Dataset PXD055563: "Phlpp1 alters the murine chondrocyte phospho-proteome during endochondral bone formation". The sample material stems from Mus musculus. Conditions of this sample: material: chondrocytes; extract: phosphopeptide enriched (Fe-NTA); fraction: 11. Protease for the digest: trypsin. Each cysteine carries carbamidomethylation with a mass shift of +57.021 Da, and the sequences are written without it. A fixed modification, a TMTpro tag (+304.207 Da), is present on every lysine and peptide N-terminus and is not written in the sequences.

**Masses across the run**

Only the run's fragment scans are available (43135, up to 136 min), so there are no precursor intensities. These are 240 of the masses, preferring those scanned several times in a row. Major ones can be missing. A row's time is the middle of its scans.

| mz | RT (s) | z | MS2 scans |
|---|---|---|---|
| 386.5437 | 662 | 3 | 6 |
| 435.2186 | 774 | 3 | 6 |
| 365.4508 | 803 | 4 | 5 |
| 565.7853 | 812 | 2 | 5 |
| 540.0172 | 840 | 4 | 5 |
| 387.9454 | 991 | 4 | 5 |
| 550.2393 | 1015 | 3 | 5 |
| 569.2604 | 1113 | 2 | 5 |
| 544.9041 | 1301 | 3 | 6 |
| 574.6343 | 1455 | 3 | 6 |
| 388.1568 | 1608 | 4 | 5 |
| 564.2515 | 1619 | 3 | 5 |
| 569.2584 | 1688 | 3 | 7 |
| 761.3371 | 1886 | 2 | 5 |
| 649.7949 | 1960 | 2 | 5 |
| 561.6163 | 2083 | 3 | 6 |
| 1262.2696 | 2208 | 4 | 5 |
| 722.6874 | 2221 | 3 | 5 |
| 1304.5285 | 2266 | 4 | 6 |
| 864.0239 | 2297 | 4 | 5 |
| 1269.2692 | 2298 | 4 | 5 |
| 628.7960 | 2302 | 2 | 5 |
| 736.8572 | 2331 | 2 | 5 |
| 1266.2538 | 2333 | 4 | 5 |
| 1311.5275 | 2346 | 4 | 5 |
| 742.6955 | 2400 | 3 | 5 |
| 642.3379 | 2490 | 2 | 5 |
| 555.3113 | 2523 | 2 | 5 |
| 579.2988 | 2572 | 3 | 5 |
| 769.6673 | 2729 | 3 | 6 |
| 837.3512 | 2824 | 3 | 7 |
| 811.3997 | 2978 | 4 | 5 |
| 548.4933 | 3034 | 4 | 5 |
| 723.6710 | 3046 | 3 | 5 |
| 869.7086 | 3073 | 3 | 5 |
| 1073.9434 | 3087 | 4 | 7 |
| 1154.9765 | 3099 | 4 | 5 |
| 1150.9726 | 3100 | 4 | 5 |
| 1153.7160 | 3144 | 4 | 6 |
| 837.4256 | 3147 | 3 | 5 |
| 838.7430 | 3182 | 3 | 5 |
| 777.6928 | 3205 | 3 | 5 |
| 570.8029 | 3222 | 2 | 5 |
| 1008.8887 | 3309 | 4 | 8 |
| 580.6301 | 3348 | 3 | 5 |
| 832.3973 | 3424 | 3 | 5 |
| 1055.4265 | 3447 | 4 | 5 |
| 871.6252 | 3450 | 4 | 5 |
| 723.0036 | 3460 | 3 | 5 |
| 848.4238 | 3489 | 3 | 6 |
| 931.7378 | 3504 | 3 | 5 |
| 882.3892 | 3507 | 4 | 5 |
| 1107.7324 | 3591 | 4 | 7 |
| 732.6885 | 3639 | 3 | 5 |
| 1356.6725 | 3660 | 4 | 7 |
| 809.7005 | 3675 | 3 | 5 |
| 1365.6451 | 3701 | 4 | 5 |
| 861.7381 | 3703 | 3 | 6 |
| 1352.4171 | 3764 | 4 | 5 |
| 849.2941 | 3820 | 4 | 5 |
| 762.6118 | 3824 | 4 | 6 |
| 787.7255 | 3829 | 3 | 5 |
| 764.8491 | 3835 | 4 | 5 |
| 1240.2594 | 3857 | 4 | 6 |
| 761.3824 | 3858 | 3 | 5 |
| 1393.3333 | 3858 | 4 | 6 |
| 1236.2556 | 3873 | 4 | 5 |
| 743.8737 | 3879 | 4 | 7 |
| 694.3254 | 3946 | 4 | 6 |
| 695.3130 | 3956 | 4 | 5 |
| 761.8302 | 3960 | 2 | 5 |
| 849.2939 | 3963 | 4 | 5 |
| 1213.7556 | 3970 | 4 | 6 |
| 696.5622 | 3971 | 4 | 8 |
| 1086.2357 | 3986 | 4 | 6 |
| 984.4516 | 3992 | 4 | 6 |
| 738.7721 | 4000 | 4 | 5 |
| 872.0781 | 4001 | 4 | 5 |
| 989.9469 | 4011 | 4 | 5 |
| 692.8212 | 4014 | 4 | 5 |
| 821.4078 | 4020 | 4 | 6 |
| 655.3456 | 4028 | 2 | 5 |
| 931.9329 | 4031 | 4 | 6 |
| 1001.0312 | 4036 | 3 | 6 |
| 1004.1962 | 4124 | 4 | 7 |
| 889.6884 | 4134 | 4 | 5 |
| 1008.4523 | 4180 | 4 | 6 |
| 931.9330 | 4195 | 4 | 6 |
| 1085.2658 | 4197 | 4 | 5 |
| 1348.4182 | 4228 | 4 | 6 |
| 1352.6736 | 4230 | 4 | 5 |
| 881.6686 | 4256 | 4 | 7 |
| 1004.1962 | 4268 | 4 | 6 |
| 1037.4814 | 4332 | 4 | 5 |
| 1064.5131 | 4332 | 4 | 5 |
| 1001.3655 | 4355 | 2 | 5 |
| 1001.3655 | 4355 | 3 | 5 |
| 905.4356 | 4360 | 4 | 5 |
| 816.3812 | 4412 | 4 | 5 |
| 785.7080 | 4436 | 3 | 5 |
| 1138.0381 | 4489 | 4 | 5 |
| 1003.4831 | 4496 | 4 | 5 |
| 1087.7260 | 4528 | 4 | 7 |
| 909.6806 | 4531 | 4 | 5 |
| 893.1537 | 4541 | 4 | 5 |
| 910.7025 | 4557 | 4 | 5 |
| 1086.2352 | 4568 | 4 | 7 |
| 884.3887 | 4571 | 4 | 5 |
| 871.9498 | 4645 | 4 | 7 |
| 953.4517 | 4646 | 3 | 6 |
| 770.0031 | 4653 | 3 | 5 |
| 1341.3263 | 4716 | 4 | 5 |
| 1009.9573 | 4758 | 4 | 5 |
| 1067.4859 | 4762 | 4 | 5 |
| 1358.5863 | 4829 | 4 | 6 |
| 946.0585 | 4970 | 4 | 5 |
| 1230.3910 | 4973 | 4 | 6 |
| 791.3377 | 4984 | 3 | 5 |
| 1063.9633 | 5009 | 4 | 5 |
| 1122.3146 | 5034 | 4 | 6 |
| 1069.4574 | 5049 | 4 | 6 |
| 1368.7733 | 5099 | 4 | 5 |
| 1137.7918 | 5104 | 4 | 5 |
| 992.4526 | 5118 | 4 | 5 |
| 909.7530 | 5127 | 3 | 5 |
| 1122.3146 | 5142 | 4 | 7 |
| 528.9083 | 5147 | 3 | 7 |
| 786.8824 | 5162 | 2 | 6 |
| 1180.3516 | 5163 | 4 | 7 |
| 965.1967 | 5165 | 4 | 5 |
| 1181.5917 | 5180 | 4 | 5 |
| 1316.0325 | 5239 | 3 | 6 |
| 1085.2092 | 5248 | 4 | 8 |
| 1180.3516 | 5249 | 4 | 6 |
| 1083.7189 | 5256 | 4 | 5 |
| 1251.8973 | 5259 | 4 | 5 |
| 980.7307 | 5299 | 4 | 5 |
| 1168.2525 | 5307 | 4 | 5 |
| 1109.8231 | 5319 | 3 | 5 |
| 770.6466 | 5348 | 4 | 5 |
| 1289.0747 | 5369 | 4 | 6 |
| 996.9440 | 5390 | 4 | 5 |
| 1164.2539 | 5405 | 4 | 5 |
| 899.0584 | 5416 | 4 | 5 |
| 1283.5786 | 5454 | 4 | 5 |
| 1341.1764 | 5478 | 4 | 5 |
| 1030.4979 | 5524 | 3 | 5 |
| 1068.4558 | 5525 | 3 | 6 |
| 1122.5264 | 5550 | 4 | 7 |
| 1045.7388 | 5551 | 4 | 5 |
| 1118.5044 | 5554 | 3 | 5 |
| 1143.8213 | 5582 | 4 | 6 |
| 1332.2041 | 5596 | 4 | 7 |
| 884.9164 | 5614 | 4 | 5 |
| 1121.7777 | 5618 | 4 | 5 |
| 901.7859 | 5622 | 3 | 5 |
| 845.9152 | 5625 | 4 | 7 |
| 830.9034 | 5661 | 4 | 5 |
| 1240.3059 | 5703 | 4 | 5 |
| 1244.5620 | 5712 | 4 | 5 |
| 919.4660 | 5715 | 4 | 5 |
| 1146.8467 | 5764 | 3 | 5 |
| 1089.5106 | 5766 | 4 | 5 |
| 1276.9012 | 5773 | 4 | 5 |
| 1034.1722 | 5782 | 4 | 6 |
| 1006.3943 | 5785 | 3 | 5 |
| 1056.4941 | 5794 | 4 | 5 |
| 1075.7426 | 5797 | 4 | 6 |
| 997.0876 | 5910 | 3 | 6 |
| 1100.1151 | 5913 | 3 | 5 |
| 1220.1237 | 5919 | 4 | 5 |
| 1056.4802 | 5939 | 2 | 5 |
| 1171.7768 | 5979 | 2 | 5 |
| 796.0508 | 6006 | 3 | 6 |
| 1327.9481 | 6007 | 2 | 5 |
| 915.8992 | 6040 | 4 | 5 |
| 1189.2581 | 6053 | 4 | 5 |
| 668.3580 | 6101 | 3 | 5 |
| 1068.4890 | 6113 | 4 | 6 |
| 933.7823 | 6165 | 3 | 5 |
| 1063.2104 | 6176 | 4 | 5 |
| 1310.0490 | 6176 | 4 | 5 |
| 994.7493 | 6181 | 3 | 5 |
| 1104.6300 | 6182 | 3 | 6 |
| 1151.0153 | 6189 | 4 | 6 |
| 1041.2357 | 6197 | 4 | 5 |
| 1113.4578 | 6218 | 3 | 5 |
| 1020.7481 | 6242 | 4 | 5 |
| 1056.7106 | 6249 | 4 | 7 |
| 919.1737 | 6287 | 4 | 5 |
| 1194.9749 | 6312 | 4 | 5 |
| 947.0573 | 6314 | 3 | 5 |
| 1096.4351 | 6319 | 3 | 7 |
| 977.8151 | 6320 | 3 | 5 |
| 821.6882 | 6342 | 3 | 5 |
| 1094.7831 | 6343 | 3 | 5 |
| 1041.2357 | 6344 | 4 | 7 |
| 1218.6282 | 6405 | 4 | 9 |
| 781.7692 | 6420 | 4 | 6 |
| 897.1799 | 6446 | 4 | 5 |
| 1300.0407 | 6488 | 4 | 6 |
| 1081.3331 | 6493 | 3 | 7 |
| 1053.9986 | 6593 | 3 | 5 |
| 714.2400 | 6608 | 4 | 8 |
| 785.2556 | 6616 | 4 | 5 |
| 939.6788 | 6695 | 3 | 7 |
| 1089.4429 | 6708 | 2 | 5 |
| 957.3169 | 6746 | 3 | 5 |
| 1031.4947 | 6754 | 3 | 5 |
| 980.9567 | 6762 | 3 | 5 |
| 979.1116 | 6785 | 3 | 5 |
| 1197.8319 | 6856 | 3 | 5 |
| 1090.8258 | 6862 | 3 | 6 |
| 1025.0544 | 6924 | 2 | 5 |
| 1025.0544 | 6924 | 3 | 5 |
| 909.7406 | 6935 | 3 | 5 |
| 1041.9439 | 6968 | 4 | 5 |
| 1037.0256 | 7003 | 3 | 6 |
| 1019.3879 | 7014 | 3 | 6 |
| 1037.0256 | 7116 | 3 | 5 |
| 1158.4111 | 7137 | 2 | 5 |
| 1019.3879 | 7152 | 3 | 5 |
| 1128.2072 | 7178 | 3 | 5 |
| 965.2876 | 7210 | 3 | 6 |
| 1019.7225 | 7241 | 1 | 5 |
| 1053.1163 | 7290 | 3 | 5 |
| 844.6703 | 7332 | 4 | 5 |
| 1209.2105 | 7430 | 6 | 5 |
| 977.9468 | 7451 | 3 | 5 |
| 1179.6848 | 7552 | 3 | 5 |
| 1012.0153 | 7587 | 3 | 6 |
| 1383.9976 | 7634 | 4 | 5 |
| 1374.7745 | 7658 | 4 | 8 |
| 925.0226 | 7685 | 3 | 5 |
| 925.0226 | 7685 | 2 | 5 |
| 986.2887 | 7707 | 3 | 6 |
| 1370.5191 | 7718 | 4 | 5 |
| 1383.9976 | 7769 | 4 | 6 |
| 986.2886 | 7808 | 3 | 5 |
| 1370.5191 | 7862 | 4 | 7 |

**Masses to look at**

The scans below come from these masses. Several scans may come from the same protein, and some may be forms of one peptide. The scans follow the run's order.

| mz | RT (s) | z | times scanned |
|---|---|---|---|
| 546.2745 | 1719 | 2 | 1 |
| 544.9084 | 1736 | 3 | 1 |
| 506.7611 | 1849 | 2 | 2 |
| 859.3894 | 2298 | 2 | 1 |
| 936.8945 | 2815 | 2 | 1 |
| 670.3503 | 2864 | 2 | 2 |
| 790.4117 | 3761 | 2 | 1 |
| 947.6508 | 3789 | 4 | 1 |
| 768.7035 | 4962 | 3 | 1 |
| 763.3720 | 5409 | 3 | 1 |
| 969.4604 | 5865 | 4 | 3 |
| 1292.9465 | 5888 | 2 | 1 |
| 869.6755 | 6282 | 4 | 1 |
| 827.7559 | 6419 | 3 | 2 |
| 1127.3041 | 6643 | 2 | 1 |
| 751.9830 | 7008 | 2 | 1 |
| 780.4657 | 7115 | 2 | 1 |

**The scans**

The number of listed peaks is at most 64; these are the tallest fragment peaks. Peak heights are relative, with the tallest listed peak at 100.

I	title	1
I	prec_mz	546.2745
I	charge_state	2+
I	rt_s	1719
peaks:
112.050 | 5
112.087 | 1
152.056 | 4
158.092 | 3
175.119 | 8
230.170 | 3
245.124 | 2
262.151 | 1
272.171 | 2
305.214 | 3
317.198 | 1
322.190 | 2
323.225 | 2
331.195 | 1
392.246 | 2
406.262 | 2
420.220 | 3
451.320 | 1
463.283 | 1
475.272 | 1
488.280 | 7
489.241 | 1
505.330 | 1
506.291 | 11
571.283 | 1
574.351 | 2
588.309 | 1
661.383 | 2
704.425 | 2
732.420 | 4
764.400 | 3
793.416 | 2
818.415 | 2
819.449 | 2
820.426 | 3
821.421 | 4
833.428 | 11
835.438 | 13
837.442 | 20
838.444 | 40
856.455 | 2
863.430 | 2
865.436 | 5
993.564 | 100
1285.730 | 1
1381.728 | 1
Assigned peaks: y1 (175.12); y2 (262.15); y4 (420.22); b1 (406.26); b2 (505.33); y1-NH3 (158.09); y2-NH3 (245.12); y5-H3PO4 (489.24); y6-H3PO4 (588.31); b3-H3PO4 (574.35); b4-H3PO4 (661.38); b5-H3PO4 (732.42); b6-H3PO4 (819.45); imm(R-NH3) (112.09); cleaved tag (305.21)
Leading candidate: TVS[Phospho]SASR
Posterior probability: 0.90

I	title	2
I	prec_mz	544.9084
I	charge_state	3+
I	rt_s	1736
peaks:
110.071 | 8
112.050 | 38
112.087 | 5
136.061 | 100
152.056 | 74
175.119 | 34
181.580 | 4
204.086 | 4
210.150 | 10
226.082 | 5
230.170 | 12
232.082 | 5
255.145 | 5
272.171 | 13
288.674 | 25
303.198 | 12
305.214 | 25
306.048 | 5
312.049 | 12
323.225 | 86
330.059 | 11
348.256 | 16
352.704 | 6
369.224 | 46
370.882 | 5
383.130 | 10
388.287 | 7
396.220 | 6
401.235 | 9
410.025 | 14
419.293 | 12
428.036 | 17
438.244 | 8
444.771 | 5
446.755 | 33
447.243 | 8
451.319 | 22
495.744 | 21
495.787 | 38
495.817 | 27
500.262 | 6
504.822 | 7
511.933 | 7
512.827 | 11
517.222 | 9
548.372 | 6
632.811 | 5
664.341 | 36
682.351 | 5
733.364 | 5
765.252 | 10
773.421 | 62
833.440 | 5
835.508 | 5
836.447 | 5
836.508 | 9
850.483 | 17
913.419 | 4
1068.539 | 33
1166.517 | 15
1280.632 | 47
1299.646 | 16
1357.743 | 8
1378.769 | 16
Assigned peaks: y1 (175.12); y2 (272.17); y3 (369.22); b2²⁺ (288.67); b3²⁺ (352.70); y2-NH3 (255.15); y4-H3PO4 (438.24); y6-H3PO4 (664.34); b4-H3PO4 (773.42); b6-H3PO4²⁺ (500.26); b7-H3PO4 (1166.52); imm(R-NH3) (112.09); cleaved tag (305.21)
Leading candidate: RDQS[Phospho]PES[Phospho]PPR
Posterior probability: 0.99

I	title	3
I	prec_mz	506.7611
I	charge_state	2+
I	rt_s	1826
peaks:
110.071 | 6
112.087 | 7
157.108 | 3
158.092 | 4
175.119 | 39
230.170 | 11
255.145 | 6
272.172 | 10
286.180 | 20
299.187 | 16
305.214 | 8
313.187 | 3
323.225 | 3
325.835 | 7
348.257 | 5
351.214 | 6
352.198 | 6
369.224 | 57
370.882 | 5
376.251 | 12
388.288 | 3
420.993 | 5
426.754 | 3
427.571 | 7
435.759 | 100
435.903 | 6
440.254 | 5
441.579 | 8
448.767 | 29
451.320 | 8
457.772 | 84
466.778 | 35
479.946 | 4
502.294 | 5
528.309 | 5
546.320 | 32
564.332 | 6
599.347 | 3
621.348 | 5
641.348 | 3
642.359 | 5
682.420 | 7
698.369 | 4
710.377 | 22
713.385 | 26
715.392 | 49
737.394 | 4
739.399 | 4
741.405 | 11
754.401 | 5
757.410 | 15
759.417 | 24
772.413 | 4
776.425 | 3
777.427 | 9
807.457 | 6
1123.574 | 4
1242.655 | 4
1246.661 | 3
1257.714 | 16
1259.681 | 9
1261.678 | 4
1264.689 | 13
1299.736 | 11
Assigned peaks: no ion series assigned
Leading candidate: no peptide assigned

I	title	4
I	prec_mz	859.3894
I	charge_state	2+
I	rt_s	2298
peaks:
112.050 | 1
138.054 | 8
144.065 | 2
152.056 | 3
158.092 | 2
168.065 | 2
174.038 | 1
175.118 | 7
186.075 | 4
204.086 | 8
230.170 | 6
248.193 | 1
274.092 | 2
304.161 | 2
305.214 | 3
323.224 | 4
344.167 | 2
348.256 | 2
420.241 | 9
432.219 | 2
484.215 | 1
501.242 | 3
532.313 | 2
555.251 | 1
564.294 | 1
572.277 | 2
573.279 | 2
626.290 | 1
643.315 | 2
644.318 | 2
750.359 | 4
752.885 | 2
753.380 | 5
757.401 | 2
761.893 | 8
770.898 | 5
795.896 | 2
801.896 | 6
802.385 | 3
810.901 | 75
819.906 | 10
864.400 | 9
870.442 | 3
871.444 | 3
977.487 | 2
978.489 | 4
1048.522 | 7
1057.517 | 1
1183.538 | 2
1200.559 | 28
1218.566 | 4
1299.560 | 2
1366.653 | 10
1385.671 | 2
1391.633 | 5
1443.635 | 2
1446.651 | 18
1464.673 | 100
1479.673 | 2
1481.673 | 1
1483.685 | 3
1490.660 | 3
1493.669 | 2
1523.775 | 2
Assigned peaks: y1 (175.12); y2 (304.16); y3 (432.22); b1 (420.24); b3 (564.29); b5 (750.36); b6 (864.40); b7 (977.49); b8 (1048.52); y1-NH3 (158.09); y4-H3PO4 (501.24); y5-H3PO4 (572.28); y6-H3PO4 (643.32); y8-H3PO4 (870.44); y12-H3PO4 (1200.56); cleaved tag (305.21)
Leading candidate: DGSGENLAAS[Phospho]QER
Posterior probability: 0.99

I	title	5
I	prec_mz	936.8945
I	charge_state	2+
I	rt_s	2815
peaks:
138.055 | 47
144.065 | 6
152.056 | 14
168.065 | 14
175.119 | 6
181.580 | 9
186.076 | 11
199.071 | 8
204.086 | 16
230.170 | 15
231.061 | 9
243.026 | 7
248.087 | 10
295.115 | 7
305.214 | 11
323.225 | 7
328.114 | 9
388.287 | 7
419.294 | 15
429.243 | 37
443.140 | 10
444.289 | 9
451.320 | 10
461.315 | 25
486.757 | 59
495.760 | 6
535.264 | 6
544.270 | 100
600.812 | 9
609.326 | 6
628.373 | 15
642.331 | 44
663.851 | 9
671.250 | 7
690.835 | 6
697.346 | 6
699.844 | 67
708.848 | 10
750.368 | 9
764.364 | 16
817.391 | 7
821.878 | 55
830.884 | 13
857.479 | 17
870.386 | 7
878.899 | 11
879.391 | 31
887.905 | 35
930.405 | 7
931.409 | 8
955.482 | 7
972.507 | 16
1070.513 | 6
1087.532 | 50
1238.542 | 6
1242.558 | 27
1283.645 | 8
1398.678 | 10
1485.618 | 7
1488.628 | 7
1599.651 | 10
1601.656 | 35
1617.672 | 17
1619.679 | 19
Assigned peaks: no ion series assigned
Leading candidate: no reliable match

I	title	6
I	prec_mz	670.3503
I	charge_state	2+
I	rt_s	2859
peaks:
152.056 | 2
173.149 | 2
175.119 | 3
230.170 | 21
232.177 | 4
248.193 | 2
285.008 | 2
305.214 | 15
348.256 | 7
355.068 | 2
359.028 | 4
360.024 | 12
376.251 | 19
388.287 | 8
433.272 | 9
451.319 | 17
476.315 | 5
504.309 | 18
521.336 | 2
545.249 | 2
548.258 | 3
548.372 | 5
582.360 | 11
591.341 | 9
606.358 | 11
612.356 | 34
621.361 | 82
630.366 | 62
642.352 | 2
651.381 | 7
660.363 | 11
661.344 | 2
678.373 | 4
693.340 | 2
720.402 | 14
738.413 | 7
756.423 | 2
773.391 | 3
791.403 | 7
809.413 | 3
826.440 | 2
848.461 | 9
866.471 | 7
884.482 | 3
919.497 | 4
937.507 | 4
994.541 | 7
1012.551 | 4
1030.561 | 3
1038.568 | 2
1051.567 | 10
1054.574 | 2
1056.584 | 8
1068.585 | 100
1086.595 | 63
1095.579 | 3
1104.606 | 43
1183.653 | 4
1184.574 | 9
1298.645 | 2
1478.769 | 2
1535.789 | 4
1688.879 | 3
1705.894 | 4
Assigned peaks: y1 (451.32); y2 (582.36); b1 (376.25); b2 (433.27); b3 (504.31); b4 (591.34); y3-H3PO4 (651.38); y4-H3PO4 (738.41); y6-H3PO4 (866.47); b5-H3PO4 (660.36); b6-H3PO4 (791.40); a1 (348.26); a3 (476.32); parent-H3PO4²⁺ (621.36); parent-H2O²⁺ (661.34); cleaved tag (305.21)
Leading candidate: AGASS[Phospho]MK
Posterior probability: 0.99

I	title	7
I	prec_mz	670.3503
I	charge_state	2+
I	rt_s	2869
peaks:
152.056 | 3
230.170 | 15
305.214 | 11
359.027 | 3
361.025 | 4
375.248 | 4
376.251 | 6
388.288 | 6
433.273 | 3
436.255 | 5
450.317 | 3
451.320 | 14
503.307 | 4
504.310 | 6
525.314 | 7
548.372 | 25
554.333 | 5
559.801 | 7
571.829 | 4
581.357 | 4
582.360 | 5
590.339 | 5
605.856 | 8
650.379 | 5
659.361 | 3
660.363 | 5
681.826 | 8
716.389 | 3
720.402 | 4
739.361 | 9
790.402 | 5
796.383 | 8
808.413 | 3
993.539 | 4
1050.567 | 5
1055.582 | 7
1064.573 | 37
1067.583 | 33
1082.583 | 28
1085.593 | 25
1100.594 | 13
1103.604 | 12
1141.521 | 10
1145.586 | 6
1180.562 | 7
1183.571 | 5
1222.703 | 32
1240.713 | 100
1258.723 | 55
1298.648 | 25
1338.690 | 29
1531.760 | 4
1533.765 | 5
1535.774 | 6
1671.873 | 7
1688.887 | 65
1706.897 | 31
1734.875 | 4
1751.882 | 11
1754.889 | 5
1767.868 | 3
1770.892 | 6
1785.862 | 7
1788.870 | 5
Assigned peaks: y1 (451.32); y2 (582.36); b1 (376.25); b2 (433.27); b3 (504.31); b5-H3PO4 (660.36); cleaved tag (305.21)
Leading candidate: AGAS[Phospho]SMK
Posterior probability: 0.50
Not ruled out: AGASS[Phospho]MK [0.40]
Same sequence; the site is what is uncertain.

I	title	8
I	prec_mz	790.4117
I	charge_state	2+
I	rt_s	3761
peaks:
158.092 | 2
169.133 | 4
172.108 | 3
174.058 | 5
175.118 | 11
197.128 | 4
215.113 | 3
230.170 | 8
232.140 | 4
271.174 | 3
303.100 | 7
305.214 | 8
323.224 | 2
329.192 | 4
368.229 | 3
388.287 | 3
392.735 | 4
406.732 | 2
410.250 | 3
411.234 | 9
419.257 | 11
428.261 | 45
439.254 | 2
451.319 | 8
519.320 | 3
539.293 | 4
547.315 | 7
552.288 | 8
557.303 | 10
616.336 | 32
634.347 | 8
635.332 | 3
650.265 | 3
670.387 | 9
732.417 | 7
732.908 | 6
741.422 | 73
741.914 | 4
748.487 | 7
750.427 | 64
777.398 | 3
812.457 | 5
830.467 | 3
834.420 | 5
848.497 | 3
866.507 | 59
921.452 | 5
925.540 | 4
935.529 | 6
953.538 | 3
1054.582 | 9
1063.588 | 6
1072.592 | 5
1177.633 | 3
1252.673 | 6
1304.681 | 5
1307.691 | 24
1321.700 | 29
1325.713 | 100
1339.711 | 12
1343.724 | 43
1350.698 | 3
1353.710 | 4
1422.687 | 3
Assigned peaks: y1 (175.12); y2 (232.14); y4 (428.26); y5 (557.30); y6 (670.39); y8 (866.51); b1 (419.26); b2 (547.32); y1-NH3 (158.09); y2-NH3 (215.11); y4-H2O (410.25); y4-NH3 (411.23); y5-H2O (539.29); y8-H2O (848.50); y9-H3PO4 (935.53); y10-H3PO4 (1063.59); b3-H3PO4 (616.34); b5-H3PO4 (812.46); b6-H3PO4 (925.54); b7-H3PO4 (1054.58); a2 (519.32); parent-H3PO4²⁺ (741.42); internal PV-CO (169.13); internal PV (197.13); internal PVLE (439.25); cleaved tag (305.21)
Leading candidate: NQS[Phospho]PVLEPVGR
Posterior probability: 0.99

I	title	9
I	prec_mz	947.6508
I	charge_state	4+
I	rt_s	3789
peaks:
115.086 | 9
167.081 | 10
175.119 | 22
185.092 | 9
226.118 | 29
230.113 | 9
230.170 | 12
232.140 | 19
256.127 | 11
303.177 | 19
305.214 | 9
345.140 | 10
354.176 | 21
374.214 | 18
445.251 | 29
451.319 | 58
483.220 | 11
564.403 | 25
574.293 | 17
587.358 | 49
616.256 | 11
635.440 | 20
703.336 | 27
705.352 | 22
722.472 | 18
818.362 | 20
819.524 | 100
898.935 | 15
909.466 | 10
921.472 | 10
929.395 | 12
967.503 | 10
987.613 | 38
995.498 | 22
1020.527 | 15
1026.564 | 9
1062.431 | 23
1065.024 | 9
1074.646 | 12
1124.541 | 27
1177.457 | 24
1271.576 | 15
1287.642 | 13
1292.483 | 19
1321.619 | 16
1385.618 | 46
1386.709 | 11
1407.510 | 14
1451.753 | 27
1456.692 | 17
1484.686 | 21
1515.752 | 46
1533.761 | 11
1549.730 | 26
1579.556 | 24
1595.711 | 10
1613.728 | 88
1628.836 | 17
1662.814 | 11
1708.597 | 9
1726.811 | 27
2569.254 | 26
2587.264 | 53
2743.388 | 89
Assigned peaks: y1 (175.12); y2 (232.14); y3 (303.18); y4 (374.21); y5 (445.25); y6 (574.29); y7 (703.34); y8 (818.36); y10 (1062.43); y11 (1177.46); y12 (1292.48); y13 (1407.51); y15 (1579.56); y16 (1708.60); b7 (995.50); b8 (1124.54); b9 (1271.58); b10 (1385.62); b11 (1484.69); b12 (1613.73); b13 (1726.81); y9-H2O (929.40); b3-H3PO4 (587.36); b8-H3PO4 (1026.56); b10-H3PO4 (1287.64); b10-CH4SO (1321.62); b11-H3PO4 (1386.71); b12-H3PO4 (1515.75); b12-CH4SO (1549.73); b12-H2O (1595.71); b13-H3PO4 (1628.84); b13-CH4SO (1662.81); a7 (967.50); a11 (1456.69); internal PQ (226.12); internal PQQ (354.18); internal PQQE (483.22); cleaved tag (305.21)
Leading candidate: RGS[Phospho]PGGVEM[Oxidation]NVELPQQEGDDDDDEDEEAAAGR
Posterior probability: 0.99

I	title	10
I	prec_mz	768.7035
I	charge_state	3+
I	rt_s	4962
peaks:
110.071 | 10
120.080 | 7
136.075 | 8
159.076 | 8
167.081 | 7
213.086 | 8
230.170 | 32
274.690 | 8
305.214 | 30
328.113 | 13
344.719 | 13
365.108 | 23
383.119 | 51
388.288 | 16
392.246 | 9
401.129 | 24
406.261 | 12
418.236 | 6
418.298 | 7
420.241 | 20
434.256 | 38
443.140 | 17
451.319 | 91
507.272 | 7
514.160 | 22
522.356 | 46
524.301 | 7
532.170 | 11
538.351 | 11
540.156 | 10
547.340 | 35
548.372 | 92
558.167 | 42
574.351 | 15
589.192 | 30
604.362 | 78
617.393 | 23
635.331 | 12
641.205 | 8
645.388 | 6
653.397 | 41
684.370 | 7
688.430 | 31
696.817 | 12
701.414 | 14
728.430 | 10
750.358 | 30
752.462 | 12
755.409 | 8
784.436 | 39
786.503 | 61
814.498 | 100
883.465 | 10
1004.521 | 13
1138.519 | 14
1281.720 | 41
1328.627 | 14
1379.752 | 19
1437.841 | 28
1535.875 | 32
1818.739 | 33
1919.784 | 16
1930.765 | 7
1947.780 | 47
Assigned peaks: y1 (451.32); y2 (548.37); y2²⁺ (274.69); b1 (434.26); b2 (547.34); b3 (604.36); b4 (701.41); b5 (814.50); y3-H3PO4 (617.39); y4-H3PO4 (688.43); y4-H3PO4²⁺ (344.72); y5-H3PO4²⁺ (418.24); y10-H3PO4²⁺ (696.82); a1 (406.26); a5 (786.50); internal PDD (328.11); internal PDDD (443.14); internal PDDDD (558.17); cleaved tag (305.21)
Leading candidate: ELGPLPDDDDM[Oxidation]AS[Phospho]PK
Posterior probability: 0.99

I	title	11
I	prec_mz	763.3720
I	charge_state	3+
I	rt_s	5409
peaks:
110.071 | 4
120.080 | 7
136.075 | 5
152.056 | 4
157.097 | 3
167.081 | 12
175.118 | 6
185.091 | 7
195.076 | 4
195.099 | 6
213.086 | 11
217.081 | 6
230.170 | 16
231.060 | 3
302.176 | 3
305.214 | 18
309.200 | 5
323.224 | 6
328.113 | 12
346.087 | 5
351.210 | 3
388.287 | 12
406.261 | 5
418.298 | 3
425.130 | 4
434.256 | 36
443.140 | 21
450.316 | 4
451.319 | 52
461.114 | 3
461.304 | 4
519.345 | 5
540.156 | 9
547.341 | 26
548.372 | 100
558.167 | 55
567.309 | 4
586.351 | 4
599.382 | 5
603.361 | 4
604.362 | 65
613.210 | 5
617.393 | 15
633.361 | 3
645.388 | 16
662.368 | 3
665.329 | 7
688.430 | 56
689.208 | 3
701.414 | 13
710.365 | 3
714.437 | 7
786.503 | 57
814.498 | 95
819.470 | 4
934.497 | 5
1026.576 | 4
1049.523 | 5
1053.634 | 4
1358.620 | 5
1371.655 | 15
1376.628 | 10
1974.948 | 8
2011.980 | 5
Compared with scan 10, the neutral mass is about 15.99 Da lighter. Recurring here: scan 10's b1, b2, b3, b4, b5, y1 and y2.
Assigned peaks: y1 (451.32); y2 (548.37); b1 (434.26); b2 (547.34); b3 (604.36); b4 (701.41); b5 (814.50); b7 (1026.58); b10 (1371.66); y3-H3PO4 (617.39); y3-H3PO4²⁺ (309.20); y4-H3PO4 (688.43); y5-H3PO4 (819.47); y6-H3PO4 (934.50); y7-H3PO4 (1049.52); y10-H3PO4 (1376.63); b3-H2O (586.35); a1 (406.26); a2 (519.35); a5 (786.50); internal PD-CO (185.09); internal PD (213.09); internal DD (231.06); internal PDD (328.11); internal DDD (346.09); internal PDDD (443.14); internal DDDD (461.11); internal PDDDD (558.17); internal PDDDDM (689.21); cleaved tag (305.21)
Leading candidate: ELGPLPDDDDMAS[Phospho]PK
Posterior probability: 0.99

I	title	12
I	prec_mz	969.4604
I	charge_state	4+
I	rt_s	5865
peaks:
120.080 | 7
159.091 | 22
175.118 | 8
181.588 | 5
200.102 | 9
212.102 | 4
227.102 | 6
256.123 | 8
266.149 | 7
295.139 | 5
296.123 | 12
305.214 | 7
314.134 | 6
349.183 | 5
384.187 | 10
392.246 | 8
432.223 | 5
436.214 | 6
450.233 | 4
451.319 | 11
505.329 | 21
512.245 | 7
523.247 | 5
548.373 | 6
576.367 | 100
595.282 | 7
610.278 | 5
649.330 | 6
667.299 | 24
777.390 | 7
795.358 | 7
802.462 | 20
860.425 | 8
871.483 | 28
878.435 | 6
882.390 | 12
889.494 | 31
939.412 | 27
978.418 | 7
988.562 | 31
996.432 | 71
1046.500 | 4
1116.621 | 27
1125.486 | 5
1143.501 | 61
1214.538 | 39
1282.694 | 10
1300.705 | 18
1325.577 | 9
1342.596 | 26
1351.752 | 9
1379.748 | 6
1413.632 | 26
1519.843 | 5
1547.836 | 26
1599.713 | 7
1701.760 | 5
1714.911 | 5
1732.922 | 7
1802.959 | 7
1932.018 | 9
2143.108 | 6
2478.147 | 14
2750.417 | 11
Assigned peaks: y1 (175.12); y3 (349.18); y4 (436.21); y5 (523.25); y6 (610.28); y7 (667.30); y8 (795.36); y9 (882.39); y10 (939.41); y11 (996.43); y12 (1143.50); y13 (1214.54); y14 (1342.60); y15 (1413.63); y16 (1599.71); b1 (392.25); b2 (505.33); b3 (576.37); b5 (802.46); b6 (889.49); b7 (988.56); b8 (1116.62); y11-H2O (978.42); y12-H2O (1125.49); y14-NH3 (1325.58); b6-H2O (871.48); b10-H3PO4 (1300.71); a3 (548.37); internal AQ (200.10); internal PE (227.10); internal PPA (266.15); internal PES-H2O (296.12); internal PES (314.13); internal PSAQ (384.19); internal PPAPS (450.23); internal PSAQQ (512.25); imm(F) (120.08); imm(W) (159.09); cleaved tag (305.21)
Leading candidate: SLAPESVQTT[Phospho]PPAPSAQQTWAQAFGGSQGSSSSSR
Posterior probability: 0.65
Not ruled out: SLAPESVQT[Phospho]TPPAPSAQQTWAQAFGGSQGSSSSSR [0.20]; SLAPESVQTTPPAPS[Phospho]AQQTWAQAFGGSQGSSSSSR [0.10]
Same sequence; the site is what is uncertain.

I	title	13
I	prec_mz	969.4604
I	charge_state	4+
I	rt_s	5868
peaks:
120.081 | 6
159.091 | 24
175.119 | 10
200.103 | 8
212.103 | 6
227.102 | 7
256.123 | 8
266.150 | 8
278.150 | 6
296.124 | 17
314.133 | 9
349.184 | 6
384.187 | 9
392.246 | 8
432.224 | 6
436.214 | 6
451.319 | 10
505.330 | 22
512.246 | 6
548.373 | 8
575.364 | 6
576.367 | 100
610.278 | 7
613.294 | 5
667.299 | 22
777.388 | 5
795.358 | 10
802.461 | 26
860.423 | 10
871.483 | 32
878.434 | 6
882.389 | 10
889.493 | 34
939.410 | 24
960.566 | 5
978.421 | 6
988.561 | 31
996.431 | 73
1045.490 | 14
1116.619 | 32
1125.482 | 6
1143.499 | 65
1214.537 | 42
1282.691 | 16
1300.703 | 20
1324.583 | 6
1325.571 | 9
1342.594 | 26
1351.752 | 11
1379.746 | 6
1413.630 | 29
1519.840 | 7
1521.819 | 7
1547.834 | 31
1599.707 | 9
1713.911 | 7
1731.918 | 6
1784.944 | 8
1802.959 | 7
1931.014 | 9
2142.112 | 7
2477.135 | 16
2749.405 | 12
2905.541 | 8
Assigned peaks: y1 (175.12); y3 (349.18); y4 (436.21); y6 (610.28); y7 (667.30); y8 (795.36); y9 (882.39); y10 (939.41); y11 (996.43); y12 (1143.50); y13 (1214.54); y14 (1342.59); y15 (1413.63); y16 (1599.71); y25 (2477.14); b1 (392.25); b2 (505.33); b3 (576.37); b5 (802.46); b6 (889.49); b7 (988.56); b8 (1116.62); y11-H2O (978.42); y12-H2O (1125.48); y14-H2O (1324.58); y14-NH3 (1325.57); b6-H2O (871.48); b10-H3PO4 (1300.70); a3 (548.37); a7 (960.57); internal AQ (200.10); internal PE (227.10); internal PPA (266.15); internal PES-H2O (296.12); internal PES (314.13); internal PSAQ (384.19); internal PSAQQ (512.25); internal PSAQQT (613.29); imm(F) (120.08); imm(W) (159.09)
Leading candidate: SLAPESVQTT[Phospho]PPAPSAQQTWAQAFGGSQGSSSSSR
Posterior probability: 0.70
Not ruled out: SLAPESVQT[Phospho]TPPAPSAQQTWAQAFGGSQGSSSSSR [0.20]; SLAPESVQTTPPAPS[Phospho]AQQTWAQAFGGSQGSSSSSR [0.05]
Same sequence; the site is what is uncertain.

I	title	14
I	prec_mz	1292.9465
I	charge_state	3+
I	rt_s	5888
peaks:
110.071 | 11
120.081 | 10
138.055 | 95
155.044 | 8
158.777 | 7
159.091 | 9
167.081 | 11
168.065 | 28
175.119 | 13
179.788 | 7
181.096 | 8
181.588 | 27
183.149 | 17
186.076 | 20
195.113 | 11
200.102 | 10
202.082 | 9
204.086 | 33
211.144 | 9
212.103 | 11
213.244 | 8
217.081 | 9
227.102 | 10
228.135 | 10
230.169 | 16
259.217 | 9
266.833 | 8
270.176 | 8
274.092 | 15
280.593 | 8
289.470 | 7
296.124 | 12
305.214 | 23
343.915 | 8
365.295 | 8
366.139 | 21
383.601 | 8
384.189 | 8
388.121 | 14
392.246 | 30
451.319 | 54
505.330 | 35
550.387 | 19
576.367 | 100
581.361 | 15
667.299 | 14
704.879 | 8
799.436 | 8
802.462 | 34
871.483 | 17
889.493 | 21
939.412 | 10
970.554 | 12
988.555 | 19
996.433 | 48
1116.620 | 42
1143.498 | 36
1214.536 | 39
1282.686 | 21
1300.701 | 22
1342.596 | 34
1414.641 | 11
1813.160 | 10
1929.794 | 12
Assigned peaks: y1 (175.12); y7 (667.30); y10 (939.41); y11 (996.43); y12 (1143.50); y13 (1214.54); y14 (1342.60); b1 (392.25); b2 (505.33); b3 (576.37); b5 (802.46); b6 (889.49); b7 (988.56); b8 (1116.62); b6-H2O (871.48); b7-H2O (970.55); b10-H3PO4 (1300.70); internal PP (195.11); internal AQ (200.10); internal GGS (202.08); internal ES (217.08); internal PE (227.10); internal VQ (228.14); internal PSAQ (384.19); imm(F) (120.08); imm(W) (159.09); cleaved tag (305.21)
Leading candidate: SLAPESVQTT[Phospho]PPAPSAQQTWAQAFGGSQGSSSSSR at M+2
Posterior probability: 0.65
Not ruled out: SLAPESVQT[Phospho]TPPAPSAQQTWAQAFGGSQGSSSSSR at M+2 [0.10]; SLAPESVQTTPPAPS[Phospho]AQQTWAQAFGGSQGSSSSSR at M+2 [0.05]
Same sequence; the site is what is uncertain.

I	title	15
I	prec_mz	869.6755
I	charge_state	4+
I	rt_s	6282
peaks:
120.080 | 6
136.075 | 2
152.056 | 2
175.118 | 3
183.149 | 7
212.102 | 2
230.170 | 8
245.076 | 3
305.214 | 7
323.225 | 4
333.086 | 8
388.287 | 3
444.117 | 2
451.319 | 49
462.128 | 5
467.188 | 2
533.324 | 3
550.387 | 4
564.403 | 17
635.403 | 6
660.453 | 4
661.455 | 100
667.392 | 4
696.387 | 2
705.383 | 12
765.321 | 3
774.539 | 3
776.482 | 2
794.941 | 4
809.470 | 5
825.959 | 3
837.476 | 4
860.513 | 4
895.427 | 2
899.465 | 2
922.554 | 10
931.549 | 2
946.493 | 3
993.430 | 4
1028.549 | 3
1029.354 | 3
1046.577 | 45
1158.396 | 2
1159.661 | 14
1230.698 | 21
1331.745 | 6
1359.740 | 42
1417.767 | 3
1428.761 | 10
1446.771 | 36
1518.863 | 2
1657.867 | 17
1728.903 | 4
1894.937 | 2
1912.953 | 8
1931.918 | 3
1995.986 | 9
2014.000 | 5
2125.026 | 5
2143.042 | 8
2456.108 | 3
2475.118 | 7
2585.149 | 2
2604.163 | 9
Assigned peaks: y1 (451.32); y2 (564.40); y3 (661.46); y4 (774.54); b3 (705.38); b5 (931.55); b6 (1046.58); b7 (1159.66); b8 (1230.70); b9 (1359.74); b10 (1446.77); b12 (1657.87); b13 (1728.90); y15-H3PO4 (1931.92); b10-H2O (1428.76); b14-H3PO4²⁺ (899.47); b15-H3PO4 (1912.95); b16-H3PO4 (2014.00); b17-H3PO4 (2143.04); b20-H3PO4 (2475.12); b21-H3PO4 (2604.16); a9 (1331.75); internal PN (212.10); internal ED (245.08); internal CGD (333.09); internal ECGD (462.13); cleaved tag (305.21)
Leading candidate: REDLLDLAESPNAS[Phospho]DTECGDEIPLK
Posterior probability: 0.95

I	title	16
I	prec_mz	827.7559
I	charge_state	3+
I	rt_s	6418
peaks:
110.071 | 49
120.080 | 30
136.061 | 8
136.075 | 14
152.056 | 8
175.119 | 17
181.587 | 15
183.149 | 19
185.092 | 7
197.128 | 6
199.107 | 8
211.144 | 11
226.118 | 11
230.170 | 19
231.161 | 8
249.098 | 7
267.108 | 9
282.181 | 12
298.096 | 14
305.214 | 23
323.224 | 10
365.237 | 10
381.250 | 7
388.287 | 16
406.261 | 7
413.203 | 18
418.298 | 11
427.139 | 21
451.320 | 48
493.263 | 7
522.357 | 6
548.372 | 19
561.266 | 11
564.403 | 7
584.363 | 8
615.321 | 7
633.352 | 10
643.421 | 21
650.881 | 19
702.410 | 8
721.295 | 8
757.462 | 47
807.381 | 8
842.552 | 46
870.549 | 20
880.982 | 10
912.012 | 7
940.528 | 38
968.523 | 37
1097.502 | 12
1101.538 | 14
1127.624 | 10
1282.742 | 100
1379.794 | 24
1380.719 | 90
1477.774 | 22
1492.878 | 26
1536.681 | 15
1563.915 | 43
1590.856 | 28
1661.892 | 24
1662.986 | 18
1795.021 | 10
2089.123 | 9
Assigned peaks: y4 (561.27); y5 (721.30); y9 (1101.54); b1²⁺ (231.16); b5 (968.52); b8²⁺ (633.35); b9 (1380.72); b10 (1477.77); b11 (1590.86); b12 (1661.89); b13²⁺ (880.98); b3-H3PO4 (643.42); b4-H3PO4 (757.46); b5-H3PO4 (870.55); b8-H3PO4²⁺ (584.36); b9-H3PO4 (1282.74); b10-H3PO4 (1379.79); b11-H3PO4 (1492.88); b12-H3PO4 (1563.92); b13-H3PO4 (1662.99); b14-H3PO4²⁺ (912.01); b16-H3PO4 (2089.12); a5 (940.53); internal LP-CO (183.15); internal PT (199.11); internal LP (211.14); internal HE-H2O (249.10); internal HE (267.11); internal PIA (282.18); internal CH (298.10); internal PIAV (381.25); internal PTVD (413.20); internal CHE (427.14); imm(H) (110.07); imm(Y) (136.08); cleaved tag (305.21)
Leading candidate: RLS[Phospho]NLPTVDPIAVCHELY
Posterior probability: 0.99

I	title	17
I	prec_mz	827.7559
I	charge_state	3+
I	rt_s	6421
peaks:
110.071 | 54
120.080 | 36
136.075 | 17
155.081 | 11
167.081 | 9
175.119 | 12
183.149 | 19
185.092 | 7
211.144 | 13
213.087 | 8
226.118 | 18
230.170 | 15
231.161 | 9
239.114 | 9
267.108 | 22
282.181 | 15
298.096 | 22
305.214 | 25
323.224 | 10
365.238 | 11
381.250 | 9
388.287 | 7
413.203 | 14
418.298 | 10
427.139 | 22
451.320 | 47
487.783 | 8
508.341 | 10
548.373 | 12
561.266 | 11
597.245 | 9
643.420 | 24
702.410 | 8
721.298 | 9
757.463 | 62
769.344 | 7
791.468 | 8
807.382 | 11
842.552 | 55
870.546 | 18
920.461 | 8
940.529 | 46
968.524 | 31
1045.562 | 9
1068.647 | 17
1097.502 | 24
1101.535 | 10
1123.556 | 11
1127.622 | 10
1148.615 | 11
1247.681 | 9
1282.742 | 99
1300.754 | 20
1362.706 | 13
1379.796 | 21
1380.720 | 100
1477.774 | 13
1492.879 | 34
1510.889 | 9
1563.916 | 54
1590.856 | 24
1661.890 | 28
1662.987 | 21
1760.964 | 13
Same precursor as scan 16 and at about the same time. Recurring here: scan 16's b5, b9, b10, b11, b12, y4, y5 and y9.
Assigned peaks: y4 (561.27); y5 (721.30); y9 (1101.54); b1²⁺ (231.16); b5 (968.52); b9 (1380.72); b10 (1477.77); b11 (1590.86); b12 (1661.89); b13 (1760.96); b3-H3PO4 (643.42); b4-H3PO4 (757.46); b5-H3PO4 (870.55); b7-H3PO4 (1068.65); b7-H2O (1148.62); b8-H2O (1247.68); b9-H3PO4 (1282.74); b9-H2O (1362.71); b10-H3PO4 (1379.80); b11-H3PO4 (1492.88); b12-H3PO4 (1563.92); b13-H3PO4 (1662.99); a5 (940.53); internal LP-CO (183.15); internal DP-CO (185.09); internal LP (211.14); internal DP (213.09); internal HE-CO (239.11); internal HE (267.11); internal PIA (282.18); internal CH (298.10); internal PIAV (381.25); internal PTVD (413.20); internal CHE (427.14); imm(H) (110.07); imm(Y) (136.08); cleaved tag (305.21)
Leading candidate: RLS[Phospho]NLPTVDPIAVCHELY
Posterior probability: 0.99

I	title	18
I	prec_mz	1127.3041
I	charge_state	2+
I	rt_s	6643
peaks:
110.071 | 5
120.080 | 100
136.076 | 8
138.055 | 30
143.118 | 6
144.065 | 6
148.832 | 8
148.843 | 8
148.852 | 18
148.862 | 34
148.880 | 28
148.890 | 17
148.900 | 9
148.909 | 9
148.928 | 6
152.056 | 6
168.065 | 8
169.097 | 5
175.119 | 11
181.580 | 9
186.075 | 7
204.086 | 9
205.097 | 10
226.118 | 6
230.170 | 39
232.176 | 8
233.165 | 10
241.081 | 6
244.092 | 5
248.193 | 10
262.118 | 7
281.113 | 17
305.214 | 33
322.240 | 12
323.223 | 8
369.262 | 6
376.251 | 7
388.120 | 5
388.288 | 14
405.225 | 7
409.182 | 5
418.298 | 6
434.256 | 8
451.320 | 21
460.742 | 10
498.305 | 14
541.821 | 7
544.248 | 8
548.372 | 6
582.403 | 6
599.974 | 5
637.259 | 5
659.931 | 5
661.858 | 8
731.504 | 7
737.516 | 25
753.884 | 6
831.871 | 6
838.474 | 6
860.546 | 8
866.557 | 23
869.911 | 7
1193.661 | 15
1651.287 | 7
Assigned peaks: no ion series assigned
Leading candidate: unassigned

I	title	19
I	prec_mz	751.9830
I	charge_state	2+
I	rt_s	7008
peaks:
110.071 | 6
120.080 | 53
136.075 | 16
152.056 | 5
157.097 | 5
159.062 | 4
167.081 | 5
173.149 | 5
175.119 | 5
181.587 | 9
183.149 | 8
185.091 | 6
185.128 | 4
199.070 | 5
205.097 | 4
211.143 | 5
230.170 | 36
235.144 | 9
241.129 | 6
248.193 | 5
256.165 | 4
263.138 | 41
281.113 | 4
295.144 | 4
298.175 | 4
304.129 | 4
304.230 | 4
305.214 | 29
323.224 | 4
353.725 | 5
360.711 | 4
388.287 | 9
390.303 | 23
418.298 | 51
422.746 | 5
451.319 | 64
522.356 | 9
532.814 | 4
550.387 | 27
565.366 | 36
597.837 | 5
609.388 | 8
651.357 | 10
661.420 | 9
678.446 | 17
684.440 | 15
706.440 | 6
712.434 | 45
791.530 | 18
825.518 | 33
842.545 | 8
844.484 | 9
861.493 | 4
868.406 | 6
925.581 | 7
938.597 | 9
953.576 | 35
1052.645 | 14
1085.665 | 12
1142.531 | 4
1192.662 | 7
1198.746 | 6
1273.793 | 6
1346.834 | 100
Assigned peaks: y1 (451.32); y2 (550.39); y3 (678.45); y4 (791.53); y5 (938.60); y6 (1085.67); b1 (418.30); b2 (565.37); b3 (712.43); b4 (825.52); b5 (953.58); b6 (1052.65); y3-NH3 (661.42); a1 (390.30); a3 (684.44); a5 (925.58); internal FF (295.14); imm(F) (120.08); cleaved tag (305.21)
Leading candidate: LFFLQVK
Posterior probability: 0.99

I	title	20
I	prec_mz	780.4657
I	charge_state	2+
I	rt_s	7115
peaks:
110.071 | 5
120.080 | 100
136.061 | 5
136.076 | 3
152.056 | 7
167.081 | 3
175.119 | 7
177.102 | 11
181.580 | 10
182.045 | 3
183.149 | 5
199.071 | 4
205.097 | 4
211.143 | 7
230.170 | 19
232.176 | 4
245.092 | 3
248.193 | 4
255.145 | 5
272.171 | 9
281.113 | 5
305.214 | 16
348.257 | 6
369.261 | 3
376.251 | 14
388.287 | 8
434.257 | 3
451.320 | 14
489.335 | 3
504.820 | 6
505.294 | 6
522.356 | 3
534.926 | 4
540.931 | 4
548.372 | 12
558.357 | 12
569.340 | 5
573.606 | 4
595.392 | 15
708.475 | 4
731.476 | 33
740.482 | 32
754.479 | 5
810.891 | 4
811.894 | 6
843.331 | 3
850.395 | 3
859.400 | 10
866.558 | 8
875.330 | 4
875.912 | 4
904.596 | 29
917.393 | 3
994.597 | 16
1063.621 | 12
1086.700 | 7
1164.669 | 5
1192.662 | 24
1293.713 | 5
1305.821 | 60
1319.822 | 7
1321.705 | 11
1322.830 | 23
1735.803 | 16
Assigned peaks: y1 (175.12); y2 (272.17); y5 (595.39); y6 (708.48); y8 (904.60); b1 (376.25); b2 (489.34); y2-NH3 (255.15); y10-H3PO4 (1086.70); b3-H3PO4 (558.36); b5-H3PO4 (754.48); a1 (348.26); parent-H3PO4²⁺ (731.48); cleaved tag (305.21)
Leading candidate: ALS[Phospho]PVIPIIPR
Posterior probability: 0.99

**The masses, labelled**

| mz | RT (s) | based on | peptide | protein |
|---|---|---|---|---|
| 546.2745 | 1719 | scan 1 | TVS[Phospho]SASR | Slc4a4 |
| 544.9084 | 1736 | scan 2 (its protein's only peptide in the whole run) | RDQS[Phospho]PES[Phospho]PPR | Gnas (rests on one peptide) |
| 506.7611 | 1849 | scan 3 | not assigned | - |
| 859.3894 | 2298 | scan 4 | DGSGENLAAS[Phospho]QER | Bltp3a |
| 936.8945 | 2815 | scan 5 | not assigned | - |
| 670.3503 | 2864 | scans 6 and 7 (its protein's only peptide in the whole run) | AGASS[Phospho]MK | Snx9 (rests on one peptide) |
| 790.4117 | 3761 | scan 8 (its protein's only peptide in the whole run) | NQS[Phospho]PVLEPVGR | Rps6ka3 (rests on one peptide) |
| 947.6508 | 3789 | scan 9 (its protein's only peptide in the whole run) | RGS[Phospho]PGGVEM[Oxidation]NVELPQQEGDDDDDEDEEAAAGR | Borcs6 (rests on one peptide) |
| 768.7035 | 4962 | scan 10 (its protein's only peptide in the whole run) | ELGPLPDDDDM[Oxidation]AS[Phospho]PK | Pbrm1 (rests on one peptide) |
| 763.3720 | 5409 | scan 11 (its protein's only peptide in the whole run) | ELGPLPDDDDMAS[Phospho]PK | Pbrm1 (rests on one peptide) |
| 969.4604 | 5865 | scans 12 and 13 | SLAPESVQTT[Phospho]PPAPSAQQTWAQAFGGSQGSSSSSR (site uncertain) | Bltp3a |
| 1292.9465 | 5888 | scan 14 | SLAPESVQTT[Phospho]PPAPSAQQTWAQAFGGSQGSSSSSR at M+2 (site uncertain) | Bltp3a |
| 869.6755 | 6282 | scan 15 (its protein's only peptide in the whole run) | REDLLDLAESPNAS[Phospho]DTECGDEIPLK | Gramd4 (rests on one peptide) |
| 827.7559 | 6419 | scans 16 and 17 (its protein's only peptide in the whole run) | RLS[Phospho]NLPTVDPIAVCHELY | Pbrm1 (rests on one peptide) |
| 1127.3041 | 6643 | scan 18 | not assigned | - |
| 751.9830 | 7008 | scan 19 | LFFLQVK | Msn (or a close relative) |
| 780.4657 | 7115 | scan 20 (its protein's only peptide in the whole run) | ALS[Phospho]PVIPIIPR | Kmt2d (rests on one peptide) |

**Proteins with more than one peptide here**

- Scans 4, 12, 13 and 14: 2 peptides of MKIAA4127 protein (Bltp3a, Q570Z6). These scans cover residues 354-388 and 1008-1020 of its 1510 residues.
- Scans 10, 11, 16 and 17: 2 peptides of Protein polybromo-1 (Pbrm1, Q8BSQ9). These scans cover residues 37-54 and 624-638 of its 1634 residues.